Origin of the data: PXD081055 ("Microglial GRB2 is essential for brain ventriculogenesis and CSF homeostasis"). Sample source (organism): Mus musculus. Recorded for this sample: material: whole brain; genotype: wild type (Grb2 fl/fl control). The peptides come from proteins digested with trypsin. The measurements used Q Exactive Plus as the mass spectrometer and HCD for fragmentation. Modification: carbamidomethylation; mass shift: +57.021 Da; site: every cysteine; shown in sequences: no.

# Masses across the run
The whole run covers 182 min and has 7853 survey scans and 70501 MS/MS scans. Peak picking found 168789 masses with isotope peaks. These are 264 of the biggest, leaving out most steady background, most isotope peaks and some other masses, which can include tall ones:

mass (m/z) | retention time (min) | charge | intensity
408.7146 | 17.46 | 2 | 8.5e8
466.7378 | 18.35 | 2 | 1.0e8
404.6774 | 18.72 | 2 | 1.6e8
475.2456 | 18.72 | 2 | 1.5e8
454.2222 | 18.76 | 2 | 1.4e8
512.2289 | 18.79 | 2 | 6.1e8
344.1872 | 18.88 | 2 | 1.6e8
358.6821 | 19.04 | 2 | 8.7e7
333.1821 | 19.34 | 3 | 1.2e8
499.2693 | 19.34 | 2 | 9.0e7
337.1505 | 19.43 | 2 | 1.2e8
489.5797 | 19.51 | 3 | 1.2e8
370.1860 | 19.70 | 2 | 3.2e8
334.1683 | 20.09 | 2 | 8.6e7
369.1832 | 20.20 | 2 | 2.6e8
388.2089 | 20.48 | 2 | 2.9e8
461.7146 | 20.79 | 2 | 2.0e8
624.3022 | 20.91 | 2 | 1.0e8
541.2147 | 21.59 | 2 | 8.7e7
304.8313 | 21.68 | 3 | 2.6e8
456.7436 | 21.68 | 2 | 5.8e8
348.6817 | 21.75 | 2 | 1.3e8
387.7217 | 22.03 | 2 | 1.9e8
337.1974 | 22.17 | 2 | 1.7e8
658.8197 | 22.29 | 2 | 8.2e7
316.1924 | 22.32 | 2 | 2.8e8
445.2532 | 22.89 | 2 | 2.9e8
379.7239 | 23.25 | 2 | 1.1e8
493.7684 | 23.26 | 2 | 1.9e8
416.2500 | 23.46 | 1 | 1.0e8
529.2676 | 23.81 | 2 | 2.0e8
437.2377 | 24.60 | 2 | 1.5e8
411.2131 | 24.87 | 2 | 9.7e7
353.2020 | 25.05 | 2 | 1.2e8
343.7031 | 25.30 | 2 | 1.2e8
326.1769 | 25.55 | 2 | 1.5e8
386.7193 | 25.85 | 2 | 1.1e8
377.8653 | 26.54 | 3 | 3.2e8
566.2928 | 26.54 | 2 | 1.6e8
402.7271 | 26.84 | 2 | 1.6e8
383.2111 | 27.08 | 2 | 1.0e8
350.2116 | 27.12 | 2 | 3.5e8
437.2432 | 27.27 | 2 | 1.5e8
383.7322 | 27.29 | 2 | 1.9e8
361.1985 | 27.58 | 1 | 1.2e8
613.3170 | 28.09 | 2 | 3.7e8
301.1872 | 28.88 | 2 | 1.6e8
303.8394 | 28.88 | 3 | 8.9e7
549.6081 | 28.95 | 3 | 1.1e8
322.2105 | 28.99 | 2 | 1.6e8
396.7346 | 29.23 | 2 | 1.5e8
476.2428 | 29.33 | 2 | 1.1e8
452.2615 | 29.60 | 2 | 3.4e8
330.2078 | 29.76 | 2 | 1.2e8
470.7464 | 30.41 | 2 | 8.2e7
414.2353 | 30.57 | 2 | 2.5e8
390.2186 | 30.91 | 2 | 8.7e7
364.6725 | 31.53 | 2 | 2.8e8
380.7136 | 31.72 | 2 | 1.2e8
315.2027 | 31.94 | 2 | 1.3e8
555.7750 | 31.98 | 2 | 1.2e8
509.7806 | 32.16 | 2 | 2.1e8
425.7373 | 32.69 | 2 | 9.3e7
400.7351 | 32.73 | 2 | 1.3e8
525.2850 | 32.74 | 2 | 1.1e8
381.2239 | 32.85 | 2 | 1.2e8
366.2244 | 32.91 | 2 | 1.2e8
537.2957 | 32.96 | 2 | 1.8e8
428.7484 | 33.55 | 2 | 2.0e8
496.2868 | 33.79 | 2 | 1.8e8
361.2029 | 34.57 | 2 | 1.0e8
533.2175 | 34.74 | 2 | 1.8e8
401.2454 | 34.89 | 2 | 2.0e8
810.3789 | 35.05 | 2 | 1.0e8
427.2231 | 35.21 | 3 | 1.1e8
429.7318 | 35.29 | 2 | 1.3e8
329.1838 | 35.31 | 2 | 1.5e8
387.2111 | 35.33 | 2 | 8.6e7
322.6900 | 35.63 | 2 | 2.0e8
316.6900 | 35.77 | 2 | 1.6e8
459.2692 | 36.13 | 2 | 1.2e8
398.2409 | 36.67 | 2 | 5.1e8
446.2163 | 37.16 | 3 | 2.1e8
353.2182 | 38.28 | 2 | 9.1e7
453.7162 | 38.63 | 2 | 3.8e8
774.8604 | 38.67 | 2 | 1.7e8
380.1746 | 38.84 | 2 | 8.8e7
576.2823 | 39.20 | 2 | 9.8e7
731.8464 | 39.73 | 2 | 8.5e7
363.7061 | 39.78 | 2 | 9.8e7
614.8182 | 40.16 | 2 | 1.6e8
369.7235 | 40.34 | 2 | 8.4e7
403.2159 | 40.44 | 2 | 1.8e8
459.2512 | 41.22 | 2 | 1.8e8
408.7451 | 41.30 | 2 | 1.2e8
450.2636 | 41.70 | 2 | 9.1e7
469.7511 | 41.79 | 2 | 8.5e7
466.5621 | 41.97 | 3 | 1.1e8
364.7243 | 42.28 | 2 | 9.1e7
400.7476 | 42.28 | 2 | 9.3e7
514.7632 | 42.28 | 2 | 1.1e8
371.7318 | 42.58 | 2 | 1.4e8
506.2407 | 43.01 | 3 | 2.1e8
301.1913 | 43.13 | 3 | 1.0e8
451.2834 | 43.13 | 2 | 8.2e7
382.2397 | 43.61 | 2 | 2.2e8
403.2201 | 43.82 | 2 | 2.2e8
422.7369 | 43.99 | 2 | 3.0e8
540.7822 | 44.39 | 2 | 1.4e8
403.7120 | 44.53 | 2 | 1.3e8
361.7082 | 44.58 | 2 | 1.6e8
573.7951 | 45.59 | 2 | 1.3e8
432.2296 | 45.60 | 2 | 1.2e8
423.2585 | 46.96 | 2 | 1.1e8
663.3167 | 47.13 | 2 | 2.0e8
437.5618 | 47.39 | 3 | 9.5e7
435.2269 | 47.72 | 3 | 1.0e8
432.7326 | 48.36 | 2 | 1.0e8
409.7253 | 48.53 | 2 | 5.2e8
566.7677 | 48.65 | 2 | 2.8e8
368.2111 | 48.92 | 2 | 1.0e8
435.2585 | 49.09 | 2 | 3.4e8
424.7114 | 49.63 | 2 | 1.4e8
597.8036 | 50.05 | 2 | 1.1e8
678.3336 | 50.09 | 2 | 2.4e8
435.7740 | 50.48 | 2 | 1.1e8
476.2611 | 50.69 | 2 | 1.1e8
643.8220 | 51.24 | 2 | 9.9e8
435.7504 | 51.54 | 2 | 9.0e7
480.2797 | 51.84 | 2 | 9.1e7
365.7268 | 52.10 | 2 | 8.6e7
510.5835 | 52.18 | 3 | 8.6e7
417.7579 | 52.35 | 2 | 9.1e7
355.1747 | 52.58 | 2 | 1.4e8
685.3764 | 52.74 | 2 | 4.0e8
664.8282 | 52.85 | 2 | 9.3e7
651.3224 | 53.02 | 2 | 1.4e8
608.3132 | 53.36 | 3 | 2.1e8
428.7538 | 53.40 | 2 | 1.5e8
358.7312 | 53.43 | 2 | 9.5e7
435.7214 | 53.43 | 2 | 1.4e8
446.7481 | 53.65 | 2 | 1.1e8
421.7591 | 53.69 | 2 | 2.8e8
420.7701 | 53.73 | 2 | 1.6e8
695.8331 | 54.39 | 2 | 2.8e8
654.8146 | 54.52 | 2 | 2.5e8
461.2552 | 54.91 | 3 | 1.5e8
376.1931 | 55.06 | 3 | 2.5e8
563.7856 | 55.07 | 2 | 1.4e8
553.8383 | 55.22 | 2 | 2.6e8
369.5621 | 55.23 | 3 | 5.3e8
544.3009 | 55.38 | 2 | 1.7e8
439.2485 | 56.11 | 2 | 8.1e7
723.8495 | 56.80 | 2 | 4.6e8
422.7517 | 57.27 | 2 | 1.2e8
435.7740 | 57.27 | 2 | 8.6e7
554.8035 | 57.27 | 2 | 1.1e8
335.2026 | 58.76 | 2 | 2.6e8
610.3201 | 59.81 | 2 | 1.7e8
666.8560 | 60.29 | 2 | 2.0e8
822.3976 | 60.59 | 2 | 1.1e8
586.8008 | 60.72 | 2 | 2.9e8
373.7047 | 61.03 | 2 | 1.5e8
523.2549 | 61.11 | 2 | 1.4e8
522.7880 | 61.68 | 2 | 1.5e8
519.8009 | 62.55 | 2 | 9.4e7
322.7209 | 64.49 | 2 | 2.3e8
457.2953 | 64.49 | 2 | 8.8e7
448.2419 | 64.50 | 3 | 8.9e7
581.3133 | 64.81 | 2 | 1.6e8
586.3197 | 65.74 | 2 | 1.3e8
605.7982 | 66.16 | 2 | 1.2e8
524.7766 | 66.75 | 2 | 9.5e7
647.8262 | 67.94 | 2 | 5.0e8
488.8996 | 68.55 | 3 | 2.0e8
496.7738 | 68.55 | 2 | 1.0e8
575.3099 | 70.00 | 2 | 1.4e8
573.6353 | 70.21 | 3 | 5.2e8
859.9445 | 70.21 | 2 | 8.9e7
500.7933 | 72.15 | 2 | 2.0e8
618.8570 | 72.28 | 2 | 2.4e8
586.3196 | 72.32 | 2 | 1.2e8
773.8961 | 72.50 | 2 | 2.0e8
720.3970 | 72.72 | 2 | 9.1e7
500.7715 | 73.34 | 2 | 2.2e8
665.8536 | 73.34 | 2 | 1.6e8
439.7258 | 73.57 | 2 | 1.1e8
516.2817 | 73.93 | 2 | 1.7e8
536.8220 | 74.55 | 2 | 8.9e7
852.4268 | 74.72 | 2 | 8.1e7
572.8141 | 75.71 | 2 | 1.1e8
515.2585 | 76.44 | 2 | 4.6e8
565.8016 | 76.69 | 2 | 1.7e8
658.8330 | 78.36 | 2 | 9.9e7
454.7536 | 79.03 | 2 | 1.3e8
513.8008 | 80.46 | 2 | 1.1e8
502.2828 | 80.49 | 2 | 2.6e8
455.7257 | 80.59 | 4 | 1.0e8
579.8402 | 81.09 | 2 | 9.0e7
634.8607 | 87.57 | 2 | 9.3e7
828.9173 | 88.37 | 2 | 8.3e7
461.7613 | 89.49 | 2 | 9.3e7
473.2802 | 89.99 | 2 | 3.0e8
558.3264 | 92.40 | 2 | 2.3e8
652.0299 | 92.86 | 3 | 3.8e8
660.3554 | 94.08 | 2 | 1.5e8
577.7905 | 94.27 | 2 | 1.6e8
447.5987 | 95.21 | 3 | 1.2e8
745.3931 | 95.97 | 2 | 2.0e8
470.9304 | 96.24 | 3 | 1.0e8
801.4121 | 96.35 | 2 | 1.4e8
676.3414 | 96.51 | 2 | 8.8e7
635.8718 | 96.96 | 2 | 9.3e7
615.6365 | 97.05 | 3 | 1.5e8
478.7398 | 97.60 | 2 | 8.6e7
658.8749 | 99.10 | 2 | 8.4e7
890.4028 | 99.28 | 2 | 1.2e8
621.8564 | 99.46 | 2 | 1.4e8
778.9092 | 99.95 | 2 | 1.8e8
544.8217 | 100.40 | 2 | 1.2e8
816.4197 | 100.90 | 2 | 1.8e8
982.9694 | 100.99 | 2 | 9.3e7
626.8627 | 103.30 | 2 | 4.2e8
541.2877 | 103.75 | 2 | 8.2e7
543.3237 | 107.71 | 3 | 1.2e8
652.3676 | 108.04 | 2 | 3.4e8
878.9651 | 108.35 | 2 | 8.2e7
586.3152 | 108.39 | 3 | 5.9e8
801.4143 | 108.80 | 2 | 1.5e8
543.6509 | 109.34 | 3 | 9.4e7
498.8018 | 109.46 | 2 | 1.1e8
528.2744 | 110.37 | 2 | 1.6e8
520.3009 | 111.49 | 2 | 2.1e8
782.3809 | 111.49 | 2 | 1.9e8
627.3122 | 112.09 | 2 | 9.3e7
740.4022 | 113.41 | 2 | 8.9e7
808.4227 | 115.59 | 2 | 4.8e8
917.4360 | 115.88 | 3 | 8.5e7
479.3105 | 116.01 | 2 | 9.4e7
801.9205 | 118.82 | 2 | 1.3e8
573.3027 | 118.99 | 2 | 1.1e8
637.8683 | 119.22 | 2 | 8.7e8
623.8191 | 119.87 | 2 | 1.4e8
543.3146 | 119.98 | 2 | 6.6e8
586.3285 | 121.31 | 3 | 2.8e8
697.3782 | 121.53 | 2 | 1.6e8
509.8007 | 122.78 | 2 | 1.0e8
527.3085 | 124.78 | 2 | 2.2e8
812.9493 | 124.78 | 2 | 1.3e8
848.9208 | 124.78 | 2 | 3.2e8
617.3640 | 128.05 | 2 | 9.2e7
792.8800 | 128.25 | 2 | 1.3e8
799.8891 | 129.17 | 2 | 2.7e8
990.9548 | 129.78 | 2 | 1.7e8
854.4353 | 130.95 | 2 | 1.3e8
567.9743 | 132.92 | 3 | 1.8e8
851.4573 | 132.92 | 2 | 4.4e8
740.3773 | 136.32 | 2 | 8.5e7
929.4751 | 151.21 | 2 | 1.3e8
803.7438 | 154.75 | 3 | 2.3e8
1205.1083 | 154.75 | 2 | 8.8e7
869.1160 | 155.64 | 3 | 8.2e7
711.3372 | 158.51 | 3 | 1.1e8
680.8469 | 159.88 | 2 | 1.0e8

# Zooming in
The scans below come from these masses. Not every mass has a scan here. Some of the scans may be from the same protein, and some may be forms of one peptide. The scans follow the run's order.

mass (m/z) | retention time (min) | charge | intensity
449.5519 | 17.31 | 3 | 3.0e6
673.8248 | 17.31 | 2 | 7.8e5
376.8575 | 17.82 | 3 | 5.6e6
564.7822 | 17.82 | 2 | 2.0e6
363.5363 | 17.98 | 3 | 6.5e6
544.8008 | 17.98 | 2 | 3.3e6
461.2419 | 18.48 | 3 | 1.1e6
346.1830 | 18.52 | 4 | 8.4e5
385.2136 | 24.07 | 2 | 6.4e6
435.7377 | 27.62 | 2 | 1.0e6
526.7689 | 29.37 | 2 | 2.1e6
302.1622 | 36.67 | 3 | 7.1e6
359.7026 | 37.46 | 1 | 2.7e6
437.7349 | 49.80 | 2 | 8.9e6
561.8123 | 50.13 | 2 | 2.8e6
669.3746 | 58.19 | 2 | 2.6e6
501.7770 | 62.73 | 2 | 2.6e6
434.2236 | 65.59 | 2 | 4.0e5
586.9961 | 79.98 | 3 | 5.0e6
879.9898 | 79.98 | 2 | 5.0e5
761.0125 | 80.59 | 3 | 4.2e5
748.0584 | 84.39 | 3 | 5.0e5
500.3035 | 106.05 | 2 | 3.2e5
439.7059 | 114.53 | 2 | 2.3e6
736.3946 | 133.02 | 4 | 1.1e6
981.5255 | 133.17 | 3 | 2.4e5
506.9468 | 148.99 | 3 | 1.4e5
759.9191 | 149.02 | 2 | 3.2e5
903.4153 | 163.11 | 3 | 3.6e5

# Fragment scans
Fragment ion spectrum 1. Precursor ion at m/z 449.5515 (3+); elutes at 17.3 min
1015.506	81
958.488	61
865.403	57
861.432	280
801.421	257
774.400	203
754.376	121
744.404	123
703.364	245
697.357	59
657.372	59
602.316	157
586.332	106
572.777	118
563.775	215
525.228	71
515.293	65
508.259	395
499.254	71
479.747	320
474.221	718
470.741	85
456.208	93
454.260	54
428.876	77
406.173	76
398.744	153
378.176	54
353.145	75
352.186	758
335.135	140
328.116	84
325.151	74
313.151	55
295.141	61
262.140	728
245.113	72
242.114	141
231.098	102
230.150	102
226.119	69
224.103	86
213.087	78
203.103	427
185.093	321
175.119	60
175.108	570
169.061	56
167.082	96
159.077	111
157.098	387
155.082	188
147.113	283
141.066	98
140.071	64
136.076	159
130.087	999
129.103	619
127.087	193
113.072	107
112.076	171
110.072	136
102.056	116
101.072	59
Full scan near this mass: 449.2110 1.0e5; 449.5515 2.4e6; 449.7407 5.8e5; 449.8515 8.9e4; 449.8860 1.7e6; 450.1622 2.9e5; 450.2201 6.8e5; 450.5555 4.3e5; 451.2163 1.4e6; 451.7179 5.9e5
ID: TTEGPSATKPDDK - confident
Identified fragments: 102.06 [imm(E)], 127.09 [internal GP-CO], 129.10 [y1-H2O], 130.09 [y1-NH3], 141.07 [internal SA-H2O], 147.11 [y1], 155.08 [internal GP], 159.08 [internal SA], 175.11 [a2], 185.09 [b2-H2O], 203.10 [b2], 213.09 [internal PD], 224.10 [internal GPS-H2O], 230.15 [internal TK], 231.10 [internal TE], 242.11 [internal GPS], 245.11 [y2-NH3], 262.14 [y2], 313.15 [internal GPSA], 328.12 [internal PDD], 352.19 [y6++], 456.21 [y4-H2O], 470.74 [y9-H2O++], 474.22 [y4], 479.75 [y9++], 499.25 [y10-H2O++], 508.26 [y10++], 563.78 [y11-H2O++], 572.78 [y11++], 602.32 [y5], 703.36 [y6], 774.40 [y7], 861.43 [y8], 958.49 [y9], 1015.51 [y10]

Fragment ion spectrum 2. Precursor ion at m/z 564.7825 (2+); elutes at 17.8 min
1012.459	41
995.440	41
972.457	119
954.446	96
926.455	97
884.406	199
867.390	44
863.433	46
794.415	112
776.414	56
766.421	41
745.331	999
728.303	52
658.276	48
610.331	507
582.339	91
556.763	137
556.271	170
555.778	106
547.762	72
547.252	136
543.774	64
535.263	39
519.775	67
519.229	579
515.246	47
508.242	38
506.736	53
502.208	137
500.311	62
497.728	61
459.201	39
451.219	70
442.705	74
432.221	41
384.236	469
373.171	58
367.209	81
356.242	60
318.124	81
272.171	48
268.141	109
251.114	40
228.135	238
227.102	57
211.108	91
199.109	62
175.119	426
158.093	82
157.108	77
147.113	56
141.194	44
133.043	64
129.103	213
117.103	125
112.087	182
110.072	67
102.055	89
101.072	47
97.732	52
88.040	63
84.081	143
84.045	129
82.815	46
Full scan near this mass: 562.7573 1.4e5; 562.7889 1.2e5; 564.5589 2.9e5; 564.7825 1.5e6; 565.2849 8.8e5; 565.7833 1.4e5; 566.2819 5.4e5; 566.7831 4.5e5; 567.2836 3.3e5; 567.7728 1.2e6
ID: VQRPEPSCR - confident
Identified fragments: 84.05 [imm(E-H2O)], 101.07 [imm(Q)], 102.06 [imm(E)], 112.09 [imm(R-NH3)], 133.04 [imm(C(cam))], 157.11 [y1-H2O], 158.09 [y1-NH3], 175.12 [y1], 199.11 [internal PE-CO], 211.11 [b2-NH3], 227.10 [internal PE], 228.14 [b2], 251.11 [y4-H2O++], 318.12 [y2-NH3], 356.24 [a3], 367.21 [b3-NH3], 373.17 [y6++], 384.24 [b3], 442.71 [y7-NH3++], 451.22 [y7++], 502.21 [y4-NH3], 506.74 [y8-NH3++], 515.25 [y8++], 555.78 [parent-H2O++], 556.27 [parent-NH3++], 582.34 [a5], 610.33 [b5], 728.30 [y6-NH3], 745.33 [y6], 766.42 [a7], 794.42 [b7], 884.41 [y7-NH3], 926.46 [a8], 954.45 [b8], 1012.46 [y8-NH3]

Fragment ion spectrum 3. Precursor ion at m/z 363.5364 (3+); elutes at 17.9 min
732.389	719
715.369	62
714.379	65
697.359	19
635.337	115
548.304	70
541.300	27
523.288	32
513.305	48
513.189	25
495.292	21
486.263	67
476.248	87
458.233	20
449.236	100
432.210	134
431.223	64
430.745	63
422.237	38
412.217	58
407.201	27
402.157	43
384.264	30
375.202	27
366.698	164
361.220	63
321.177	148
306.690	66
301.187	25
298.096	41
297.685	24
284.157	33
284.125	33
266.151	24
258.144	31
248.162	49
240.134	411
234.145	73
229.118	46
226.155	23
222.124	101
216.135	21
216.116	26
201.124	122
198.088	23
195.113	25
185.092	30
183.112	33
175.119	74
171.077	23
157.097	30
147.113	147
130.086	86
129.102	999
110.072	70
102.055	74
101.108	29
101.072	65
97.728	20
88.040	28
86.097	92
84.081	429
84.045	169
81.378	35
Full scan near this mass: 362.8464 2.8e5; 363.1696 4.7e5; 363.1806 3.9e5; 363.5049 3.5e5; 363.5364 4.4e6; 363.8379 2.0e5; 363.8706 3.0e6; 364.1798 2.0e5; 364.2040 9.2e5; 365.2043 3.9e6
ID: VEKPSVQSSK - confident
Identified fragments: 84.05 [imm(E-H2O)], 84.08 [imm(K-NH3)], 101.07 [imm(Q)], 101.11 [imm(K)], 102.06 [imm(E)], 129.10 [y1-H2O], 130.09 [y1-NH3], 147.11 [y1], 157.10 [internal PS-CO], 185.09 [internal PS], 201.12 [a2], 216.12 [y4-H2O++], 216.14 [y2-H2O], 226.16 [internal KP], 229.12 [b2], 234.15 [y2], 240.13 [internal EK-H2O], 258.14 [internal EK], 321.18 [y3], 366.70 [y7++], 412.22 [internal PSVQ], 430.75 [y8++], 431.22 [y4-H2O], 432.21 [y4-NH3], 449.24 [y4], 486.26 [y9-H2O++], 513.31 [a5], 523.29 [b5-H2O], 541.30 [b5], 548.30 [y5], 635.34 [y6], 714.38 [y7-H2O], 715.37 [y7-NH3], 732.39 [y7]

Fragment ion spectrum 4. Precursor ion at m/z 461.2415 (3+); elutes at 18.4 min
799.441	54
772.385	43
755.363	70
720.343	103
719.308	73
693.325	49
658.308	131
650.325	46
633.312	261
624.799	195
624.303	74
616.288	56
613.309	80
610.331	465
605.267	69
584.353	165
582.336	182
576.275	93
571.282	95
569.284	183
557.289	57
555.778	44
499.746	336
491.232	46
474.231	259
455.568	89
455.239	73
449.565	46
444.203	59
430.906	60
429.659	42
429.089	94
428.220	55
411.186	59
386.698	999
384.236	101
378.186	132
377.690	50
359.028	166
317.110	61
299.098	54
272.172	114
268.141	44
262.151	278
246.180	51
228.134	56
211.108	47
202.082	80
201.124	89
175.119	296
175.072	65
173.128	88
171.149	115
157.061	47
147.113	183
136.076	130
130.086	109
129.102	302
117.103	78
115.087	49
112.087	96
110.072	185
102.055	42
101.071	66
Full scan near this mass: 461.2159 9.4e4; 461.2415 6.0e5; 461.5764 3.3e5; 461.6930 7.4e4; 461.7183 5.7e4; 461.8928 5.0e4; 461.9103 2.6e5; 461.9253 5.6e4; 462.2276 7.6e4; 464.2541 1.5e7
Compared with scan 2, this peptide measures about 253.15 Da heavier. Recurring here: that scan's b2, b3, b5 and y1. Moved by the same mass, divided by the ion's charge: that scan's y6++ to 499.75 (y8++ here).
ID: VQRPEPSCRPR - confident
Identified fragments: 101.07 [imm(Q)], 102.06 [imm(E)], 112.09 [imm(R-NH3)], 175.12 [y1], 211.11 [b2-NH3], 228.13 [b2], 272.17 [y2], 377.69 [y6-H2O++], 378.19 [y6-NH3++], 384.24 [b3], 386.70 [y6++], 411.19 [internal PEPS], 428.22 [y10+++], 455.24 [parent-H2O+++], 455.57 [parent-NH3+++], 491.23 [y8-NH3++], 499.75 [y8++], 555.78 [b9++], 569.28 [y9-NH3++], 571.28 [y4-NH3], 582.34 [a5], 610.33 [b5], 633.31 [y10-NH3++], 658.31 [y5-NH3], 755.36 [y6-NH3], 772.39 [y6]

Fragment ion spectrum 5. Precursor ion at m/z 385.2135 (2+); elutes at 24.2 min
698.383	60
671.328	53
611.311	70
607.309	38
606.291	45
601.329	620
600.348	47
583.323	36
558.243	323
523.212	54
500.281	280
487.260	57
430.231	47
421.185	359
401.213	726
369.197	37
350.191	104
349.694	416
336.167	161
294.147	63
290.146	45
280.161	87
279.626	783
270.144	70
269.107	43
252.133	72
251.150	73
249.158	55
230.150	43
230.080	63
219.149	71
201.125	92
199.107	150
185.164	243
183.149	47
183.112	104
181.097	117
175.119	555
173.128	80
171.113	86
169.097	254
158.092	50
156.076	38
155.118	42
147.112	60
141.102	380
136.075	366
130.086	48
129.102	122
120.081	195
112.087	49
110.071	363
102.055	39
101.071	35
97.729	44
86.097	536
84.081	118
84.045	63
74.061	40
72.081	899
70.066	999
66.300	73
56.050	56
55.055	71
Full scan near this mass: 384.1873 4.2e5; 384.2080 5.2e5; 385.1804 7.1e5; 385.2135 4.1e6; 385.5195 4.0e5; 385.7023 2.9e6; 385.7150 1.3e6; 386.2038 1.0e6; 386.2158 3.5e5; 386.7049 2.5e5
ID: APTVPER - confident
Identified fragments: 70.07 [imm(P)], 72.08 [imm(V)], 74.06 [imm(T)], 84.05 [imm(E-H2O)], 102.06 [imm(E)], 112.09 [imm(R-NH3)], 141.10 [a2], 158.09 [y1-NH3], 169.10 [b2], 171.11 [internal PT-CO], 175.12 [y1], 181.10 [internal PT-H2O], 199.11 [internal PT], 252.13 [b3-H2O], 270.14 [b3], 349.69 [y6++], 401.21 [y3], 500.28 [y4], 583.32 [y5-H2O], 601.33 [y5], 698.38 [y6]

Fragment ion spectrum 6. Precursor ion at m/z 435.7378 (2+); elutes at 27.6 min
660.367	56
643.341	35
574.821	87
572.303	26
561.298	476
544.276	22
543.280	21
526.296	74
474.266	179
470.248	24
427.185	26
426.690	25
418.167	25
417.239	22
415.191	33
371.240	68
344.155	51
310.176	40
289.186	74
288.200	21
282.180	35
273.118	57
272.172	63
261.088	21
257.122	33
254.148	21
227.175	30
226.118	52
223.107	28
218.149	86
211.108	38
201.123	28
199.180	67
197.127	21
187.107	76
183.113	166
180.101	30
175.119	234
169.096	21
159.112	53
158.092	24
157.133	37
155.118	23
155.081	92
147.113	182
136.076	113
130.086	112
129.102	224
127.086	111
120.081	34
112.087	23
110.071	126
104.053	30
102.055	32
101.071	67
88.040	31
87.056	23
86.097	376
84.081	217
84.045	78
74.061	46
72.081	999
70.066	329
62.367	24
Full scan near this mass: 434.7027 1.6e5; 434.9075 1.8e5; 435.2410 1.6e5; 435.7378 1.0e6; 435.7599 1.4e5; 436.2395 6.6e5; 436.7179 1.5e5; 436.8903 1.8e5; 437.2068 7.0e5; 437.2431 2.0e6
ID: [-17.0265]-QVVSGQAAK - confident
Identified fragments: 72.08 [imm(V)], 84.05 [a1], 84.08 [imm(K-NH3)], 101.07 [imm(Q)], 129.10 [y1-H2O], 130.09 [y1-NH3], 147.11 [y1], 159.11 [internal VS-CO], 169.10 [internal VS-H2O], 183.11 [a2], 187.11 [internal VS], 201.12 [y2-NH3], 211.11 [b2], 218.15 [y2], 257.12 [internal GQA], 273.12 [internal SGQ], 282.18 [a3], 289.19 [y3], 310.18 [b3], 344.16 [internal SGQA], 474.27 [y5], 544.28 [y6-NH3], 561.30 [y6], 643.34 [y7-NH3], 660.37 [y7]

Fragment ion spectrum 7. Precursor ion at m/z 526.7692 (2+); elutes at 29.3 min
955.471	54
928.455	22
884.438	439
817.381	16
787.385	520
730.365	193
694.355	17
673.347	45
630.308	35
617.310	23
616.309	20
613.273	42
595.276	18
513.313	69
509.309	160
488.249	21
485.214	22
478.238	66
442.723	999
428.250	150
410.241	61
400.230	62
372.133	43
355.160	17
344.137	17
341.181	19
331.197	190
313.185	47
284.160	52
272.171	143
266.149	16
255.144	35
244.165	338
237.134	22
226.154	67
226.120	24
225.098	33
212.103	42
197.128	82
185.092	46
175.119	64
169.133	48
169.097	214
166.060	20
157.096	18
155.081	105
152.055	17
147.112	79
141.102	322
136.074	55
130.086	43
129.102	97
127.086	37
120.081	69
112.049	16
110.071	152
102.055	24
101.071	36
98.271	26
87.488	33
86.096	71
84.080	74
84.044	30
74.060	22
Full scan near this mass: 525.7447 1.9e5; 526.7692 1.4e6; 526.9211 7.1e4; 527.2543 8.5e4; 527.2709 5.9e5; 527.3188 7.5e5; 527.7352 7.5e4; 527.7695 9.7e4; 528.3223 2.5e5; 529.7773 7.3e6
ID: PAPGGCIQPR - confident
Identified fragments: 84.04 [imm(Q-NH3)], 86.10 [imm(L/I)], 101.07 [imm(Q)], 127.09 [internal PG-CO], 141.10 [a2], 155.08 [internal PG], 169.10 [b2], 175.12 [y1], 212.10 [internal PGG], 226.12 [internal QP], 255.14 [y2-NH3], 266.15 [b3], 272.17 [y2], 372.13 [internal PGGC], 400.23 [y3], 442.72 [y8++], 478.24 [y9++], 485.21 [internal PGGCI], 513.31 [y4], 613.27 [internal PGGCIQ], 673.35 [y5], 730.37 [y6], 787.39 [y7], 884.44 [y8], 955.47 [y9]

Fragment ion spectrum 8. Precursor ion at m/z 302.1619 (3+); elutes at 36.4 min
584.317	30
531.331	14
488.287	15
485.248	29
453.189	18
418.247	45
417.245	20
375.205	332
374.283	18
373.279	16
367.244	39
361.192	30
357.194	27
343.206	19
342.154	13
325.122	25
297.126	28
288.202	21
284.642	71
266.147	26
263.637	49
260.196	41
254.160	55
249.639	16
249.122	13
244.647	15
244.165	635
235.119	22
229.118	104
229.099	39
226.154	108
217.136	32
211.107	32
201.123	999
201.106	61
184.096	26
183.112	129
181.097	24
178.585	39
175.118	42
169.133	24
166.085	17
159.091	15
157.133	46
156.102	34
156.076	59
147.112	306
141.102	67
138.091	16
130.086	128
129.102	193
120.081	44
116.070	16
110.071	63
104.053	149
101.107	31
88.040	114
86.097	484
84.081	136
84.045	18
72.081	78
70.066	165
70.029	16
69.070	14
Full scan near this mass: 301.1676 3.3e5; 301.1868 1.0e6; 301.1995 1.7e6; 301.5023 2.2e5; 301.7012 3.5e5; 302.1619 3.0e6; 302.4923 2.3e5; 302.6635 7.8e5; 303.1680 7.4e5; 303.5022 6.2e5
ID: SLAESELR - fairly confident
Identified fragments: 84.05 [imm(E-H2O)], 86.10 [imm(L/I)], 175.12 [y1], 183.11 [b2-H2O], 201.12 [b2], 244.17 [a3], 288.20 [y2], 417.25 [y3]

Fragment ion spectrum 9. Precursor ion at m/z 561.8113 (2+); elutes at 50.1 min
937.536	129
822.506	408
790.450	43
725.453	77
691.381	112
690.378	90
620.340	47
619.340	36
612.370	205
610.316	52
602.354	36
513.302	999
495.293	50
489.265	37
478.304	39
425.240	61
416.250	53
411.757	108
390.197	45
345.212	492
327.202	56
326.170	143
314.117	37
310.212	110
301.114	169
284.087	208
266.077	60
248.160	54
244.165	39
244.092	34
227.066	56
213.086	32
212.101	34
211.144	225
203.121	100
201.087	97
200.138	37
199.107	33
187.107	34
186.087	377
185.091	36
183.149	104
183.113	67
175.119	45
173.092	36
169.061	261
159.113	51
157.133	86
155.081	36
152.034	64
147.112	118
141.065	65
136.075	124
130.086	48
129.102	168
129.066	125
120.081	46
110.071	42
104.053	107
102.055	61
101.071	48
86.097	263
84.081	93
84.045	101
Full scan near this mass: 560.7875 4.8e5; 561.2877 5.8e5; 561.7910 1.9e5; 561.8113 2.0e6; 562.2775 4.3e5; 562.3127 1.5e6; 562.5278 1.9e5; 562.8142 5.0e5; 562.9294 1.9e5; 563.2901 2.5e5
ID: GQDPLVPAPTK - confident
Identified fragments: 84.05 [imm(Q-NH3)], 84.08 [imm(K-NH3)], 86.10 [imm(L/I)], 101.07 [imm(Q)], 129.10 [y1-H2O], 130.09 [y1-NH3], 147.11 [y1], 169.06 [b2-NH3], 183.15 [internal PL-CO], 185.09 [internal DP-CO], 186.09 [b2], 199.11 [internal PT], 211.14 [internal PL], 213.09 [internal DP], 244.09 [internal QD], 248.16 [y2], 284.09 [b3-NH3], 301.11 [b3], 310.21 [internal PLV], 326.17 [internal DPL], 327.20 [y3-H2O], 345.21 [y3], 411.76 [y8++], 416.25 [y4], 425.24 [internal DPLV], 478.30 [internal PLVPA], 495.29 [y5-H2O], 513.30 [y5], 610.32 [b6], 612.37 [y6], 725.45 [y7], 822.51 [y8], 937.54 [y9]

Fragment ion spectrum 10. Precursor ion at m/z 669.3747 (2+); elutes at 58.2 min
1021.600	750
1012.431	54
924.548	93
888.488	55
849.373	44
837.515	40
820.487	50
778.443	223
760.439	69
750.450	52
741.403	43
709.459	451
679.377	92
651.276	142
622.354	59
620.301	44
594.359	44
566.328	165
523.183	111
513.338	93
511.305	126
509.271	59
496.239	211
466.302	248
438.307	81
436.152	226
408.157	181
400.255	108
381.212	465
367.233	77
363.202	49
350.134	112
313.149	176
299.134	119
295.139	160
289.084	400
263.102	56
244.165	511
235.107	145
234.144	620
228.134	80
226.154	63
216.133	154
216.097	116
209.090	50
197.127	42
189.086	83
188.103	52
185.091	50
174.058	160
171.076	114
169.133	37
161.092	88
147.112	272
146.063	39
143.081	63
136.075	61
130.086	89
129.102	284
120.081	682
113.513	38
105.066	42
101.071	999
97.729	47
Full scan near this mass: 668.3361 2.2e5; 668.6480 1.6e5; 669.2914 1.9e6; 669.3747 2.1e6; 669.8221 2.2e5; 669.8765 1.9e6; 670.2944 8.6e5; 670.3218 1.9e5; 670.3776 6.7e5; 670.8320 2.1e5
ID: TSQPSQPVLGVPK - confident
Identified fragments: 101.07 [imm(Q)], 129.10 [y1-H2O], 130.09 [y1-NH3], 147.11 [y1], 161.09 [a2], 171.08 [b2-H2O], 189.09 [b2], 226.15 [y2-H2O], 244.17 [y2], 295.14 [internal SQP-H2O], 299.13 [b3-H2O], 313.15 [internal SQP], 367.23 [internal PVLG], 400.26 [y4], 466.30 [internal PVLGV], 509.27 [internal PSQPV], 511.31 [y10++], 513.34 [y5], 566.33 [y11-H2O++], 622.35 [internal PSQPVL], 709.46 [y7], 820.49 [y8-NH3], 837.52 [y8], 924.55 [y9], 1021.60 [y10]

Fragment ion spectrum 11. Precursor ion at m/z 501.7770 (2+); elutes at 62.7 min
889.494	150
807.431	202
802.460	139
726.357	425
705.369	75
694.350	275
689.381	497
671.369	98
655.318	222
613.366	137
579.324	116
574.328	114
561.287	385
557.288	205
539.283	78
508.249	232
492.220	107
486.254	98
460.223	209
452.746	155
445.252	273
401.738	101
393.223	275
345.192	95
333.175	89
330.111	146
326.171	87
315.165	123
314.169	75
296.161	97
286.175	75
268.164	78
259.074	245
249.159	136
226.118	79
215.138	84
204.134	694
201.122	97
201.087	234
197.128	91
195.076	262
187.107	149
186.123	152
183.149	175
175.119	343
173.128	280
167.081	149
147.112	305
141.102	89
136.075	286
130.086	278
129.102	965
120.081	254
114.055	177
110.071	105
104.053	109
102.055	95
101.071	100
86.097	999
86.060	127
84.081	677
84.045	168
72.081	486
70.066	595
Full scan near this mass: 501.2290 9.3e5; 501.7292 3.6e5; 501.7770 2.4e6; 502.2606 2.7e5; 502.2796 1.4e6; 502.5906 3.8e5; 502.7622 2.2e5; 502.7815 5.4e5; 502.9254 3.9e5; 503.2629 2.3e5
ID: [+42.0106]-ASLKDLEGK - confident
Identified fragments: 84.05 [imm(E-H2O)], 84.08 [imm(K-NH3)], 86.06 [a1], 86.10 [imm(L/I)], 102.06 [imm(E)], 114.06 [b1], 129.10 [y1-H2O], 130.09 [y1-NH3], 147.11 [y1], 186.12 [y2-H2O], 187.11 [y2-NH3], 201.09 [b2], 204.13 [y2], 286.18 [a3], 296.16 [b3-H2O], 314.17 [b3], 315.17 [y3-H2O], 333.18 [y3], 345.19 [y6++], 393.22 [y7-NH3++], 401.74 [y7++], 445.25 [y8++], 486.25 [internal KDLE], 539.28 [b5-H2O], 557.29 [b5], 561.29 [y5], 671.37 [y6-H2O], 689.38 [y6], 802.46 [y7], 889.49 [y8]

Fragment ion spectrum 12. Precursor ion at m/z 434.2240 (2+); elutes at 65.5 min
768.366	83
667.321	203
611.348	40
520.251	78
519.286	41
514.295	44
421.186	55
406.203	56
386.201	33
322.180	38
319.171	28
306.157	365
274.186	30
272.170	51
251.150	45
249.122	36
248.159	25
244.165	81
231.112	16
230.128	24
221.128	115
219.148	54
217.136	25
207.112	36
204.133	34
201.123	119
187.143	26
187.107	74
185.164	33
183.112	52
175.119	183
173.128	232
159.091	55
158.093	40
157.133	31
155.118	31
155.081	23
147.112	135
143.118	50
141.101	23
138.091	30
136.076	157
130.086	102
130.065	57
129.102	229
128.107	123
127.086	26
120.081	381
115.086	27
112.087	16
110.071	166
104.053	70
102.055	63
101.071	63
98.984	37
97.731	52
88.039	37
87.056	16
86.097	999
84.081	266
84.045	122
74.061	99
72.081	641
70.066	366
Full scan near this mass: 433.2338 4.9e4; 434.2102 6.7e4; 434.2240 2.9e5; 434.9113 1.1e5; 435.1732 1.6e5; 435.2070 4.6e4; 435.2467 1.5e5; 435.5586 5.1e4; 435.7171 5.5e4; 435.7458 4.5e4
ID: VTFVDMR - confident
Identified fragments: 72.08 [imm(V)], 74.06 [imm(T)], 88.04 [imm(D)], 104.05 [imm(M)], 112.09 [imm(R-NH3)], 120.08 [imm(F)], 158.09 [y1-NH3], 173.13 [a2], 175.12 [y1], 183.11 [b2-H2O], 201.12 [b2], 306.16 [y2], 421.19 [y3], 520.25 [y4], 667.32 [y5], 768.37 [y6]

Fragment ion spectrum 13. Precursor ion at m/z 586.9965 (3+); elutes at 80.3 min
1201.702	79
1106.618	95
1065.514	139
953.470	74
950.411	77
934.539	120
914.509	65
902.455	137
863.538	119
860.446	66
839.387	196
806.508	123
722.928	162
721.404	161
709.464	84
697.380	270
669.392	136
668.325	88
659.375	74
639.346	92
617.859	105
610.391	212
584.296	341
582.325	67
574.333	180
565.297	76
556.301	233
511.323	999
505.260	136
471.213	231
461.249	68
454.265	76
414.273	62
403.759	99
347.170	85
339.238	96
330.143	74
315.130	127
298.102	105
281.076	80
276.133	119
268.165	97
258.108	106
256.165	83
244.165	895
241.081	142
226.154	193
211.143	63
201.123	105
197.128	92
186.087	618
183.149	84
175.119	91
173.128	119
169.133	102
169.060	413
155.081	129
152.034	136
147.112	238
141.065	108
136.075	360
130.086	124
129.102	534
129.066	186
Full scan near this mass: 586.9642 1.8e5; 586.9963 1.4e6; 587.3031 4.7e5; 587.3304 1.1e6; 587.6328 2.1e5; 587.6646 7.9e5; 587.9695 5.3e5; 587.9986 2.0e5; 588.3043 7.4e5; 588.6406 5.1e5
ID: GQEPLKDQGPVVPGLPK - confident
Identified fragments: 129.10 [y1-H2O], 130.09 [y1-NH3], 147.11 [y1], 155.08 [internal GP], 169.06 [b2-NH3], 169.13 [internal PV-CO], 183.15 [internal PL-CO], 186.09 [b2], 197.13 [internal PV], 211.14 [internal PL], 226.15 [y2-H2O], 244.17 [y2], 256.17 [y5++], 258.11 [internal QE], 268.17 [internal PGL], 298.10 [b3-NH3], 315.13 [b3], 339.24 [y3-H2O], 403.76 [y8++], 414.27 [y4], 454.27 [internal PLKD], 511.32 [y5], 582.33 [internal PLKDQ], 610.39 [y6], 617.86 [y12++], 639.35 [internal PLKDQG], 709.46 [y7], 722.93 [y14++], 806.51 [y8], 863.54 [y9], 953.47 [b9], 1106.62 [y11]
Likely co-fragmented peptide: KFNALFAQGNYSEAAK (3+), giving 461.25 [b4], 505.26 [y5], 574.33 [b5], 668.33 [y6], 721.40 [b6], 839.39 [y8]

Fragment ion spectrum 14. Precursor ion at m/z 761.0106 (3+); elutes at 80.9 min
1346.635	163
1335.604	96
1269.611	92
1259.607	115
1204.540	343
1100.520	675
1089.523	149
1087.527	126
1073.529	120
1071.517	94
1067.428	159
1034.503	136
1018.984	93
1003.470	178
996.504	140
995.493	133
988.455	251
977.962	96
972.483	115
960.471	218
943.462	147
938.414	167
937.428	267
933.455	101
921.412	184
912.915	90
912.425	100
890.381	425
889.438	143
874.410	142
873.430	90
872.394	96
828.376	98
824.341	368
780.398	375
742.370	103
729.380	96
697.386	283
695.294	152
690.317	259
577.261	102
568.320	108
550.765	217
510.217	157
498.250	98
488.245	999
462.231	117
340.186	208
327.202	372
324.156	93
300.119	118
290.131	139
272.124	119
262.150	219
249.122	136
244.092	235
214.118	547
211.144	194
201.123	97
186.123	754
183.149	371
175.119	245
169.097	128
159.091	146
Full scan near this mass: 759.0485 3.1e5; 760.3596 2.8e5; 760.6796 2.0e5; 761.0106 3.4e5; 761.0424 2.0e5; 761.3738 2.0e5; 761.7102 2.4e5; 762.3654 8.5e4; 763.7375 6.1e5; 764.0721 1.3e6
ID: DQPPEADGQELPLEASDPESR with an M+1 precursor - fairly confident
Identified fragments: 175.12 [y1], 244.09 [b2], 262.15 [y2], 300.12 [internal SDP], 324.16 [internal PPE], 340.19 [internal ELP], 488.25 [y4], 510.22 [internal PPEAD], 550.77 [y10++], 890.38 [y8], 912.92 [y17-H2O++], 1003.47 [y9], 1018.98 [y19++], 1067.43 [b10], 1100.52 [y10]

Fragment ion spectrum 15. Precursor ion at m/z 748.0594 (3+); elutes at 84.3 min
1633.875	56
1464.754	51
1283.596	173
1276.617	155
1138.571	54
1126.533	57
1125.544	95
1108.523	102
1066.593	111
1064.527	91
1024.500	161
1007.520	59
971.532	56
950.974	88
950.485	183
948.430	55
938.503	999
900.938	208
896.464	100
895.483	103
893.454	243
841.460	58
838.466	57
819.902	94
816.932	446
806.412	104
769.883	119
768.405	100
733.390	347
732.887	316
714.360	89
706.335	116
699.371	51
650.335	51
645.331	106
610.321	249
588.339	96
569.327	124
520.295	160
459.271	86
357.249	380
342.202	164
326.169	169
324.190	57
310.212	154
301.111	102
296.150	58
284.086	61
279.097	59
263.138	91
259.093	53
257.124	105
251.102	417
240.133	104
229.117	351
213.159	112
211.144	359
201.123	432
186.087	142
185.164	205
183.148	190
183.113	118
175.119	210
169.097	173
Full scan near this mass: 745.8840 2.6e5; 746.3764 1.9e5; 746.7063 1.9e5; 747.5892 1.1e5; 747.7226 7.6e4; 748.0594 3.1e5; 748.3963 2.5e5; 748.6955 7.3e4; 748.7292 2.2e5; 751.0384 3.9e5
Compared with scan 9, this peptide measures about 1119.55 Da heavier. The peaks in common include that scan's b2, b3 and b6. Shifted by that mass, divided by the ion's charge: that scan's y3 to 1464.75 (y14 here), y8++ to 971.53 (y19++ here).
ID: GQDPLVPAPTKDQGPTAPDPLK - fairly confident
Identified fragments: 186.09 [b2], 284.09 [b3-NH3], 301.11 [b3], 310.21 [internal PLV], 326.17 [internal DPL], 357.25 [y3], 569.33 [y5], 610.32 [b6], 732.89 [y14++], 733.39 [y14++ isotope], 768.41 [y15++], 816.93 [y16++], 838.47 [y8], 895.48 [y9], 971.53 [y19++], 1138.57 [y11], 1464.75 [y14]

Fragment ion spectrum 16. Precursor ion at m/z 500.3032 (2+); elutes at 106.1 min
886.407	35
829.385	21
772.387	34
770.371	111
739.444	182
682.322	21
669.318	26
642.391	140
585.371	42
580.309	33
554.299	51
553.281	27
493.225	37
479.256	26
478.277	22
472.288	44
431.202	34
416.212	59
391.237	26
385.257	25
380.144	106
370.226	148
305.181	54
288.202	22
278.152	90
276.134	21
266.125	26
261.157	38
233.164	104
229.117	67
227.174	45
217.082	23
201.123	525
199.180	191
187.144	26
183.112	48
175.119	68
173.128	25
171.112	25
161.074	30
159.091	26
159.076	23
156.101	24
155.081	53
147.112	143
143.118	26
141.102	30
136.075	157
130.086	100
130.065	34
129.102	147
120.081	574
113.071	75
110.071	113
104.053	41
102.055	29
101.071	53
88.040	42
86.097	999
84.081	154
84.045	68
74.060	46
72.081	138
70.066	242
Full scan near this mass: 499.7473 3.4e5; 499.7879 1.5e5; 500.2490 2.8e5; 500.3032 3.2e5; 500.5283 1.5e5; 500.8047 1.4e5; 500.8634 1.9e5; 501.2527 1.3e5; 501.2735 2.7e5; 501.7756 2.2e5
ID: IFPGLSPLR - confident
Identified fragments: 70.07 [imm(P)], 86.10 [imm(L/I)], 120.08 [imm(F)], 143.12 [internal GL-CO], 155.08 [internal PG], 171.11 [internal GL], 173.13 [internal LS-CO], 175.12 [y1], 183.11 [internal LS-H2O], 201.12 [internal LS], 233.16 [a2], 261.16 [b2], 288.20 [y2], 370.23 [y7++], 385.26 [y3], 472.29 [y4], 585.37 [y5], 642.39 [y6], 739.44 [y7]

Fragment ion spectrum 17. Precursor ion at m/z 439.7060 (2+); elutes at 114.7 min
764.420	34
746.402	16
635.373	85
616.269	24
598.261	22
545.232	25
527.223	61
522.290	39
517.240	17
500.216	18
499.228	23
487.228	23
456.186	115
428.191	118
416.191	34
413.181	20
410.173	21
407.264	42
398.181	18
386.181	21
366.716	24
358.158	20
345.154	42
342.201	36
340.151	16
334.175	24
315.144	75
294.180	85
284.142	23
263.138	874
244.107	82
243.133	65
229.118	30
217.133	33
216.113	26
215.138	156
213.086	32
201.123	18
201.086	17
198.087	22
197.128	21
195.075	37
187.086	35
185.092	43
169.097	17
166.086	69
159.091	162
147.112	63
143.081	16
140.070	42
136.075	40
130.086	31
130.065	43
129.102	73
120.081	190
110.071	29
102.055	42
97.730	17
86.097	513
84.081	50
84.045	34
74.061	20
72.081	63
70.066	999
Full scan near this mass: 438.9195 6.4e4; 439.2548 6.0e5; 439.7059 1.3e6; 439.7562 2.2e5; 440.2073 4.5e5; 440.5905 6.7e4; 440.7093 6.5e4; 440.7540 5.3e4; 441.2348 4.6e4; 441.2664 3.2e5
ID: none found

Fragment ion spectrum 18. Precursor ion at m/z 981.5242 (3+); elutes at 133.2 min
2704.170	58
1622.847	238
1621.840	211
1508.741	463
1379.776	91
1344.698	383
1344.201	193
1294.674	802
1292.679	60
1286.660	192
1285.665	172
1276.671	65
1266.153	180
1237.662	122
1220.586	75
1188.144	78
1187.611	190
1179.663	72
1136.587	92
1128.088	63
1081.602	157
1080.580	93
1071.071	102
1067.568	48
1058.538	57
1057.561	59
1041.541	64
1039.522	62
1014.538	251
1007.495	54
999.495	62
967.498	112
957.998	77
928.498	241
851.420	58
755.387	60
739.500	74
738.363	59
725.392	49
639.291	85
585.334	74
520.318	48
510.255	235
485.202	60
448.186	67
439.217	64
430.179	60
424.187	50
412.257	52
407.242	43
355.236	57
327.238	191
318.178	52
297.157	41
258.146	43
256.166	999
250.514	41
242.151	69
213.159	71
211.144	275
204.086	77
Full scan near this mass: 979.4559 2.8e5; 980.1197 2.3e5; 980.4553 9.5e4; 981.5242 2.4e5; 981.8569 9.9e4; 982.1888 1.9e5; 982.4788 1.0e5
ID: AALVGGTTMIIGHVLPDKETSLVEAYEK - confident
Identified fragments: 211.14 [internal LP], 213.16 [internal LV], 256.17 [b3], 258.15 [y2-H2O], 327.24 [a4], 355.24 [b4], 407.24 [internal IGHV], 412.26 [b5], 439.22 [y3], 510.26 [y4], 639.29 [y5], 738.36 [y6], 958.00 [y17++], 1014.54 [y18++], 1039.52 [y9], 1071.07 [y19++], 1128.09 [y20-NH3++], 1136.59 [y20++], 1237.66 [y22++], 1266.15 [y23++], 1285.67 [y24-H2O++], 1294.67 [y24++], 1344.20 [y25++], 1344.70 [y25++ isotope], 1508.74 [y13], 1621.84 [y14], 1622.85 [y14 isotope]

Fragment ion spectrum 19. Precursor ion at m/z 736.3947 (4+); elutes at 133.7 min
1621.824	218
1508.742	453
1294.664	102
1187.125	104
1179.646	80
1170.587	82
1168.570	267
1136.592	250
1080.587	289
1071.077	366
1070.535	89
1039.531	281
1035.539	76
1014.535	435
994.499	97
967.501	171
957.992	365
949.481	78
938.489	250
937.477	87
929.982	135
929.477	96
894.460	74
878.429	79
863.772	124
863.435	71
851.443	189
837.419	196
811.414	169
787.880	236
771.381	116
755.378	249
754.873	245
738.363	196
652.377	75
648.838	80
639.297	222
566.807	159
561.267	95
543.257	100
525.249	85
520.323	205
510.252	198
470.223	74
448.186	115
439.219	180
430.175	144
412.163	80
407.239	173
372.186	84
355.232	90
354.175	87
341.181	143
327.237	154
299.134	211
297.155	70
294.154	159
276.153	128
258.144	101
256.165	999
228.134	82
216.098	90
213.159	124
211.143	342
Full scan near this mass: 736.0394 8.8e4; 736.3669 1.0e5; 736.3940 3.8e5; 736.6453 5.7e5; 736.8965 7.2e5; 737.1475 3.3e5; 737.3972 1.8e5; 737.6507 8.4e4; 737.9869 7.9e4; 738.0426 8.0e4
Same neutral mass as scan 18, at another charge and at about the same time. Shared peaks include scan 18's y9, y13, y14, y17++, y18++, y19++, y20++ and y24++.
ID: AALVGGTTMIIGHVLPDKETSLVEAYEK - confident
Identified fragments: 211.14 [internal LP], 213.16 [internal LV], 216.10 [internal GGT], 256.17 [b3], 258.14 [y2-H2O], 276.15 [y2], 294.15 [internal GHV], 327.24 [a4], 341.18 [internal PDK], 355.23 [b4], 407.24 [internal IGHV], 439.22 [y3], 470.22 [internal PDKE], 510.25 [y4], 639.30 [y5], 648.84 [y11++], 738.36 [y6], 754.87 [y13++], 755.38 [y13++ isotope], 811.41 [y14++], 851.44 [y7], 863.44 [y24+++], 863.77 [y24+++ isotope], 929.48 [y16++], 929.98 [y16++ isotope], 938.49 [y8], 949.48 [y17-NH3++], 957.99 [y17++], 1014.54 [y18++], 1039.53 [y9], 1071.08 [y19++], 1136.59 [y20++], 1168.57 [y10], 1187.13 [y21++], 1294.66 [y24++], 1508.74 [y13], 1621.82 [y14]

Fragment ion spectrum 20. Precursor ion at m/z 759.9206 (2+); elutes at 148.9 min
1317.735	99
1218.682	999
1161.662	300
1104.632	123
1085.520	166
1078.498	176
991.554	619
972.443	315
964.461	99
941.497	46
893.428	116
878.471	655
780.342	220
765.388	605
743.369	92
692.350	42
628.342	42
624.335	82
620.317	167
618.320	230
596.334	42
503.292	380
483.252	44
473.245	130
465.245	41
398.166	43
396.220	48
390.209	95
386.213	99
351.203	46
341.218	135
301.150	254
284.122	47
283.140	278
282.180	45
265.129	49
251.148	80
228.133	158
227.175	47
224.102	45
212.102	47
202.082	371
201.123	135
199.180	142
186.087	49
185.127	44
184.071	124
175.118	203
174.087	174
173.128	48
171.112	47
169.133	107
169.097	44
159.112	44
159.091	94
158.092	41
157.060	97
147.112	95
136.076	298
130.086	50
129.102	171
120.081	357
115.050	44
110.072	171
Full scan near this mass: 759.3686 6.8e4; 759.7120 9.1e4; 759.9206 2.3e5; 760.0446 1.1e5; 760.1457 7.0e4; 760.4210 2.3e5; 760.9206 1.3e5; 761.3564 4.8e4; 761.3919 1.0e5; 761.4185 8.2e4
ID: NSVGGLLLFDITNR - confident
Identified fragments: 115.05 [internal GG], 120.08 [imm(F)], 158.09 [y1-NH3], 171.11 [internal GL], 174.09 [a2], 175.12 [y1], 184.07 [b2-H2O], 199.18 [internal LL-CO], 202.08 [b2], 227.18 [internal LL], 228.13 [internal GGL], 283.14 [b3-H2O], 284.12 [b3-NH3], 301.15 [b3], 341.22 [internal GGLL], 390.21 [y3], 398.17 [b5-NH3], 503.29 [y4], 618.32 [y5], 624.34 [b7-NH3], 765.39 [y6], 878.47 [y7], 991.55 [y8], 1104.63 [y9], 1161.66 [y10], 1218.68 [y11]

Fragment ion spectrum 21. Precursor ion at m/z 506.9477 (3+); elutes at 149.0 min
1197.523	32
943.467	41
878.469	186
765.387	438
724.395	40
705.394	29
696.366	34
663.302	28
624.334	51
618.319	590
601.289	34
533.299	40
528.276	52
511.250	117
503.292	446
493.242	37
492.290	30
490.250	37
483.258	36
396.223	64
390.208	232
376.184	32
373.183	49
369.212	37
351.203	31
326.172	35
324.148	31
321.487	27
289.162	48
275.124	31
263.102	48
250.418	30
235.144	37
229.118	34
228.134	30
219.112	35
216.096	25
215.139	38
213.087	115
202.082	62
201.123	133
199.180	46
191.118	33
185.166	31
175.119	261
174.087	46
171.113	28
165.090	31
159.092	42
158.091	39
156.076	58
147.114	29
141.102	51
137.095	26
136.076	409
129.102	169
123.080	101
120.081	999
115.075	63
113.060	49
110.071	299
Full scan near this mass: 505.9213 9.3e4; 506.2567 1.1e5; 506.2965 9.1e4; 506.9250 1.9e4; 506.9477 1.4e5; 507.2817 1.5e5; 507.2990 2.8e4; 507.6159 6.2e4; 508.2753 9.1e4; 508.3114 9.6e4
The same neutral mass as scan 20, at another charge and at about the same time. Recurring here: scan 20's b2, y1, y3, y4, y5, y6 and y7.
ID: NSVGGLLLFDITNR - confident
Identified fragments: 120.08 [imm(F)], 158.09 [y1-NH3], 171.11 [internal GL], 174.09 [a2], 175.12 [y1], 201.12 [internal DI-CO], 202.08 [b2], 215.14 [internal IT], 216.10 [internal TN], 228.13 [internal GGL], 229.12 [internal DI], 263.10 [internal FD], 289.16 [y2], 373.18 [y3-NH3], 376.18 [internal LFD], 390.21 [y3], 503.29 [y4], 511.25 [b6-NH3], 528.28 [b6], 601.29 [y5-NH3], 618.32 [y5], 624.33 [b7-NH3], 765.39 [y6], 878.47 [y7]

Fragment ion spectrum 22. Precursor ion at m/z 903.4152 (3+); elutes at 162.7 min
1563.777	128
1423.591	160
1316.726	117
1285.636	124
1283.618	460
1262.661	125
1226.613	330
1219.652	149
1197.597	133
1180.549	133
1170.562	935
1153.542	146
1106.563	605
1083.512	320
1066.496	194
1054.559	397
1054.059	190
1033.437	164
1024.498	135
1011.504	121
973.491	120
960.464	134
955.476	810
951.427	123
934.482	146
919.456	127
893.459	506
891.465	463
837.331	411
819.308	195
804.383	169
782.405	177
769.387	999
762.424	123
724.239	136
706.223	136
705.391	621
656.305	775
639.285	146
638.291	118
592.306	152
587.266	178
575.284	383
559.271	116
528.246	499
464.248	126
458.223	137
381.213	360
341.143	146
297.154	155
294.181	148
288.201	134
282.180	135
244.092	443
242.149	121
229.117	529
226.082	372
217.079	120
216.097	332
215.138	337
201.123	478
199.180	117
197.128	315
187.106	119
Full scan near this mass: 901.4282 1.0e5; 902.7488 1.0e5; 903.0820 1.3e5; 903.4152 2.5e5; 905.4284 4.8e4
ID: IDSDSDGFLTENELSQWIQM[+15.9949]SFK with an M+2 precursor - confident
Identified fragments: 197.13 [internal LT-H2O], 201.12 [a2], 215.14 [internal LT], 216.10 [internal SQ], 226.08 [internal EN-H2O], 229.12 [b2], 242.15 [internal IQ], 244.09 [internal EN], 294.18 [y2], 381.21 [y3], 458.22 [internal LTEN], 464.25 [y4-CH4SO], 528.25 [y4], 592.31 [y5-CH4SO], 638.29 [y5-H2O], 639.29 [y5-NH3], 656.31 [y5], 705.39 [y6-CH4SO], 769.39 [y6], 819.31 [b8-H2O], 837.33 [b8], 891.47 [y7-CH4SO], 955.48 [y7], 1033.44 [b10-H2O], 1066.50 [y8-NH3], 1083.51 [y8], 1106.56 [y9-CH4SO], 1153.54 [y9-NH3], 1170.56 [y9], 1219.65 [y10-CH4SO], 1423.59 [b13]

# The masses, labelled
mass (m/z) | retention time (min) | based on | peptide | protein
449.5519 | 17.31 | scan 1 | TTEGPSATKPDDK | Map6
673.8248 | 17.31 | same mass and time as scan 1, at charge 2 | TTEGPSATKPDDK | Map6
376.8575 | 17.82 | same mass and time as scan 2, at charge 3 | VQRPEPSCR | Map6
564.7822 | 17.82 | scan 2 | VQRPEPSCR | Map6
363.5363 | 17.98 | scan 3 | VEKPSVQSSK | Map6
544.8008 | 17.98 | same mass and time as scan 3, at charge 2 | VEKPSVQSSK | Map6
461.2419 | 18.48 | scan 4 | VQRPEPSCRPR | Map6
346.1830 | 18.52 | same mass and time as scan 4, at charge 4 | VQRPEPSCRPR | Map6
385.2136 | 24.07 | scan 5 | APTVPER | Map6
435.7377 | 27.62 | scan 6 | [-17.0265]-QVVSGQAAK | Map6
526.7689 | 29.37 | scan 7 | PAPGGCIQPR | Camkk2
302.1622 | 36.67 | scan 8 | SLAESELR | Ampd2
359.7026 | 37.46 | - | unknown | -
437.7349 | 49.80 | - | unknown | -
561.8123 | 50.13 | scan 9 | GQDPLVPAPTK | Map6
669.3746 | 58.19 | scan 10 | TSQPSQPVLGVPK | Map6
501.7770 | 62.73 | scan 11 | [+42.0106]-ASLKDLEGK | Fabp5
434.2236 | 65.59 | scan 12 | VTFVDMR | Thsd7a
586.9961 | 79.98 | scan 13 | GQEPLKDQGPVVPGLPK | Map6
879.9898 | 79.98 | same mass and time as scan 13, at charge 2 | GQEPLKDQGPVVPGLPK | Map6
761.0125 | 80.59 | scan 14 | DQPPEADGQELPLEASDPESR with an M+1 precursor | Camkk2
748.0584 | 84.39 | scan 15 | GQDPLVPAPTKDQGPTAPDPLK | Map6
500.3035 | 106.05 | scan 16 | IFPGLSPLR | Carmil1
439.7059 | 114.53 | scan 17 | unknown | -
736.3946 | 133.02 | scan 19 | AALVGGTTMIIGHVLPDKETSLVEAYEK | Dpysl5
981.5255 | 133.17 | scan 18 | AALVGGTTMIIGHVLPDKETSLVEAYEK | Dpysl5
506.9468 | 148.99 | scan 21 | NSVGGLLLFDITNR | Rab39b
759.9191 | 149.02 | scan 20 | NSVGGLLLFDITNR | Rab39b
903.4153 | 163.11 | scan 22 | IDSDSDGFLTENELSQWIQM[+15.9949]SFK with an M+2 precursor | Rcn2

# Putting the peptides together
- Scans 1, 2, 3, 4, 5, 6, 9, 10, 13 and 15: 10 peptides of Microtubule-associated protein 6 (Map6, Q7TSJ2). These scans cover residues 128-138, 181-193, 503-512, 530-538, 541-553, 602-618, 731-737 and 852-873 of its 906 residues.
- Scans 7 and 14: 2 peptides of Calcium/calmodulin-dependent protein kinase kinase 2 (Camkk2, Q8C078). These scans cover residues 70-90 and 218-227 of its 588 residues.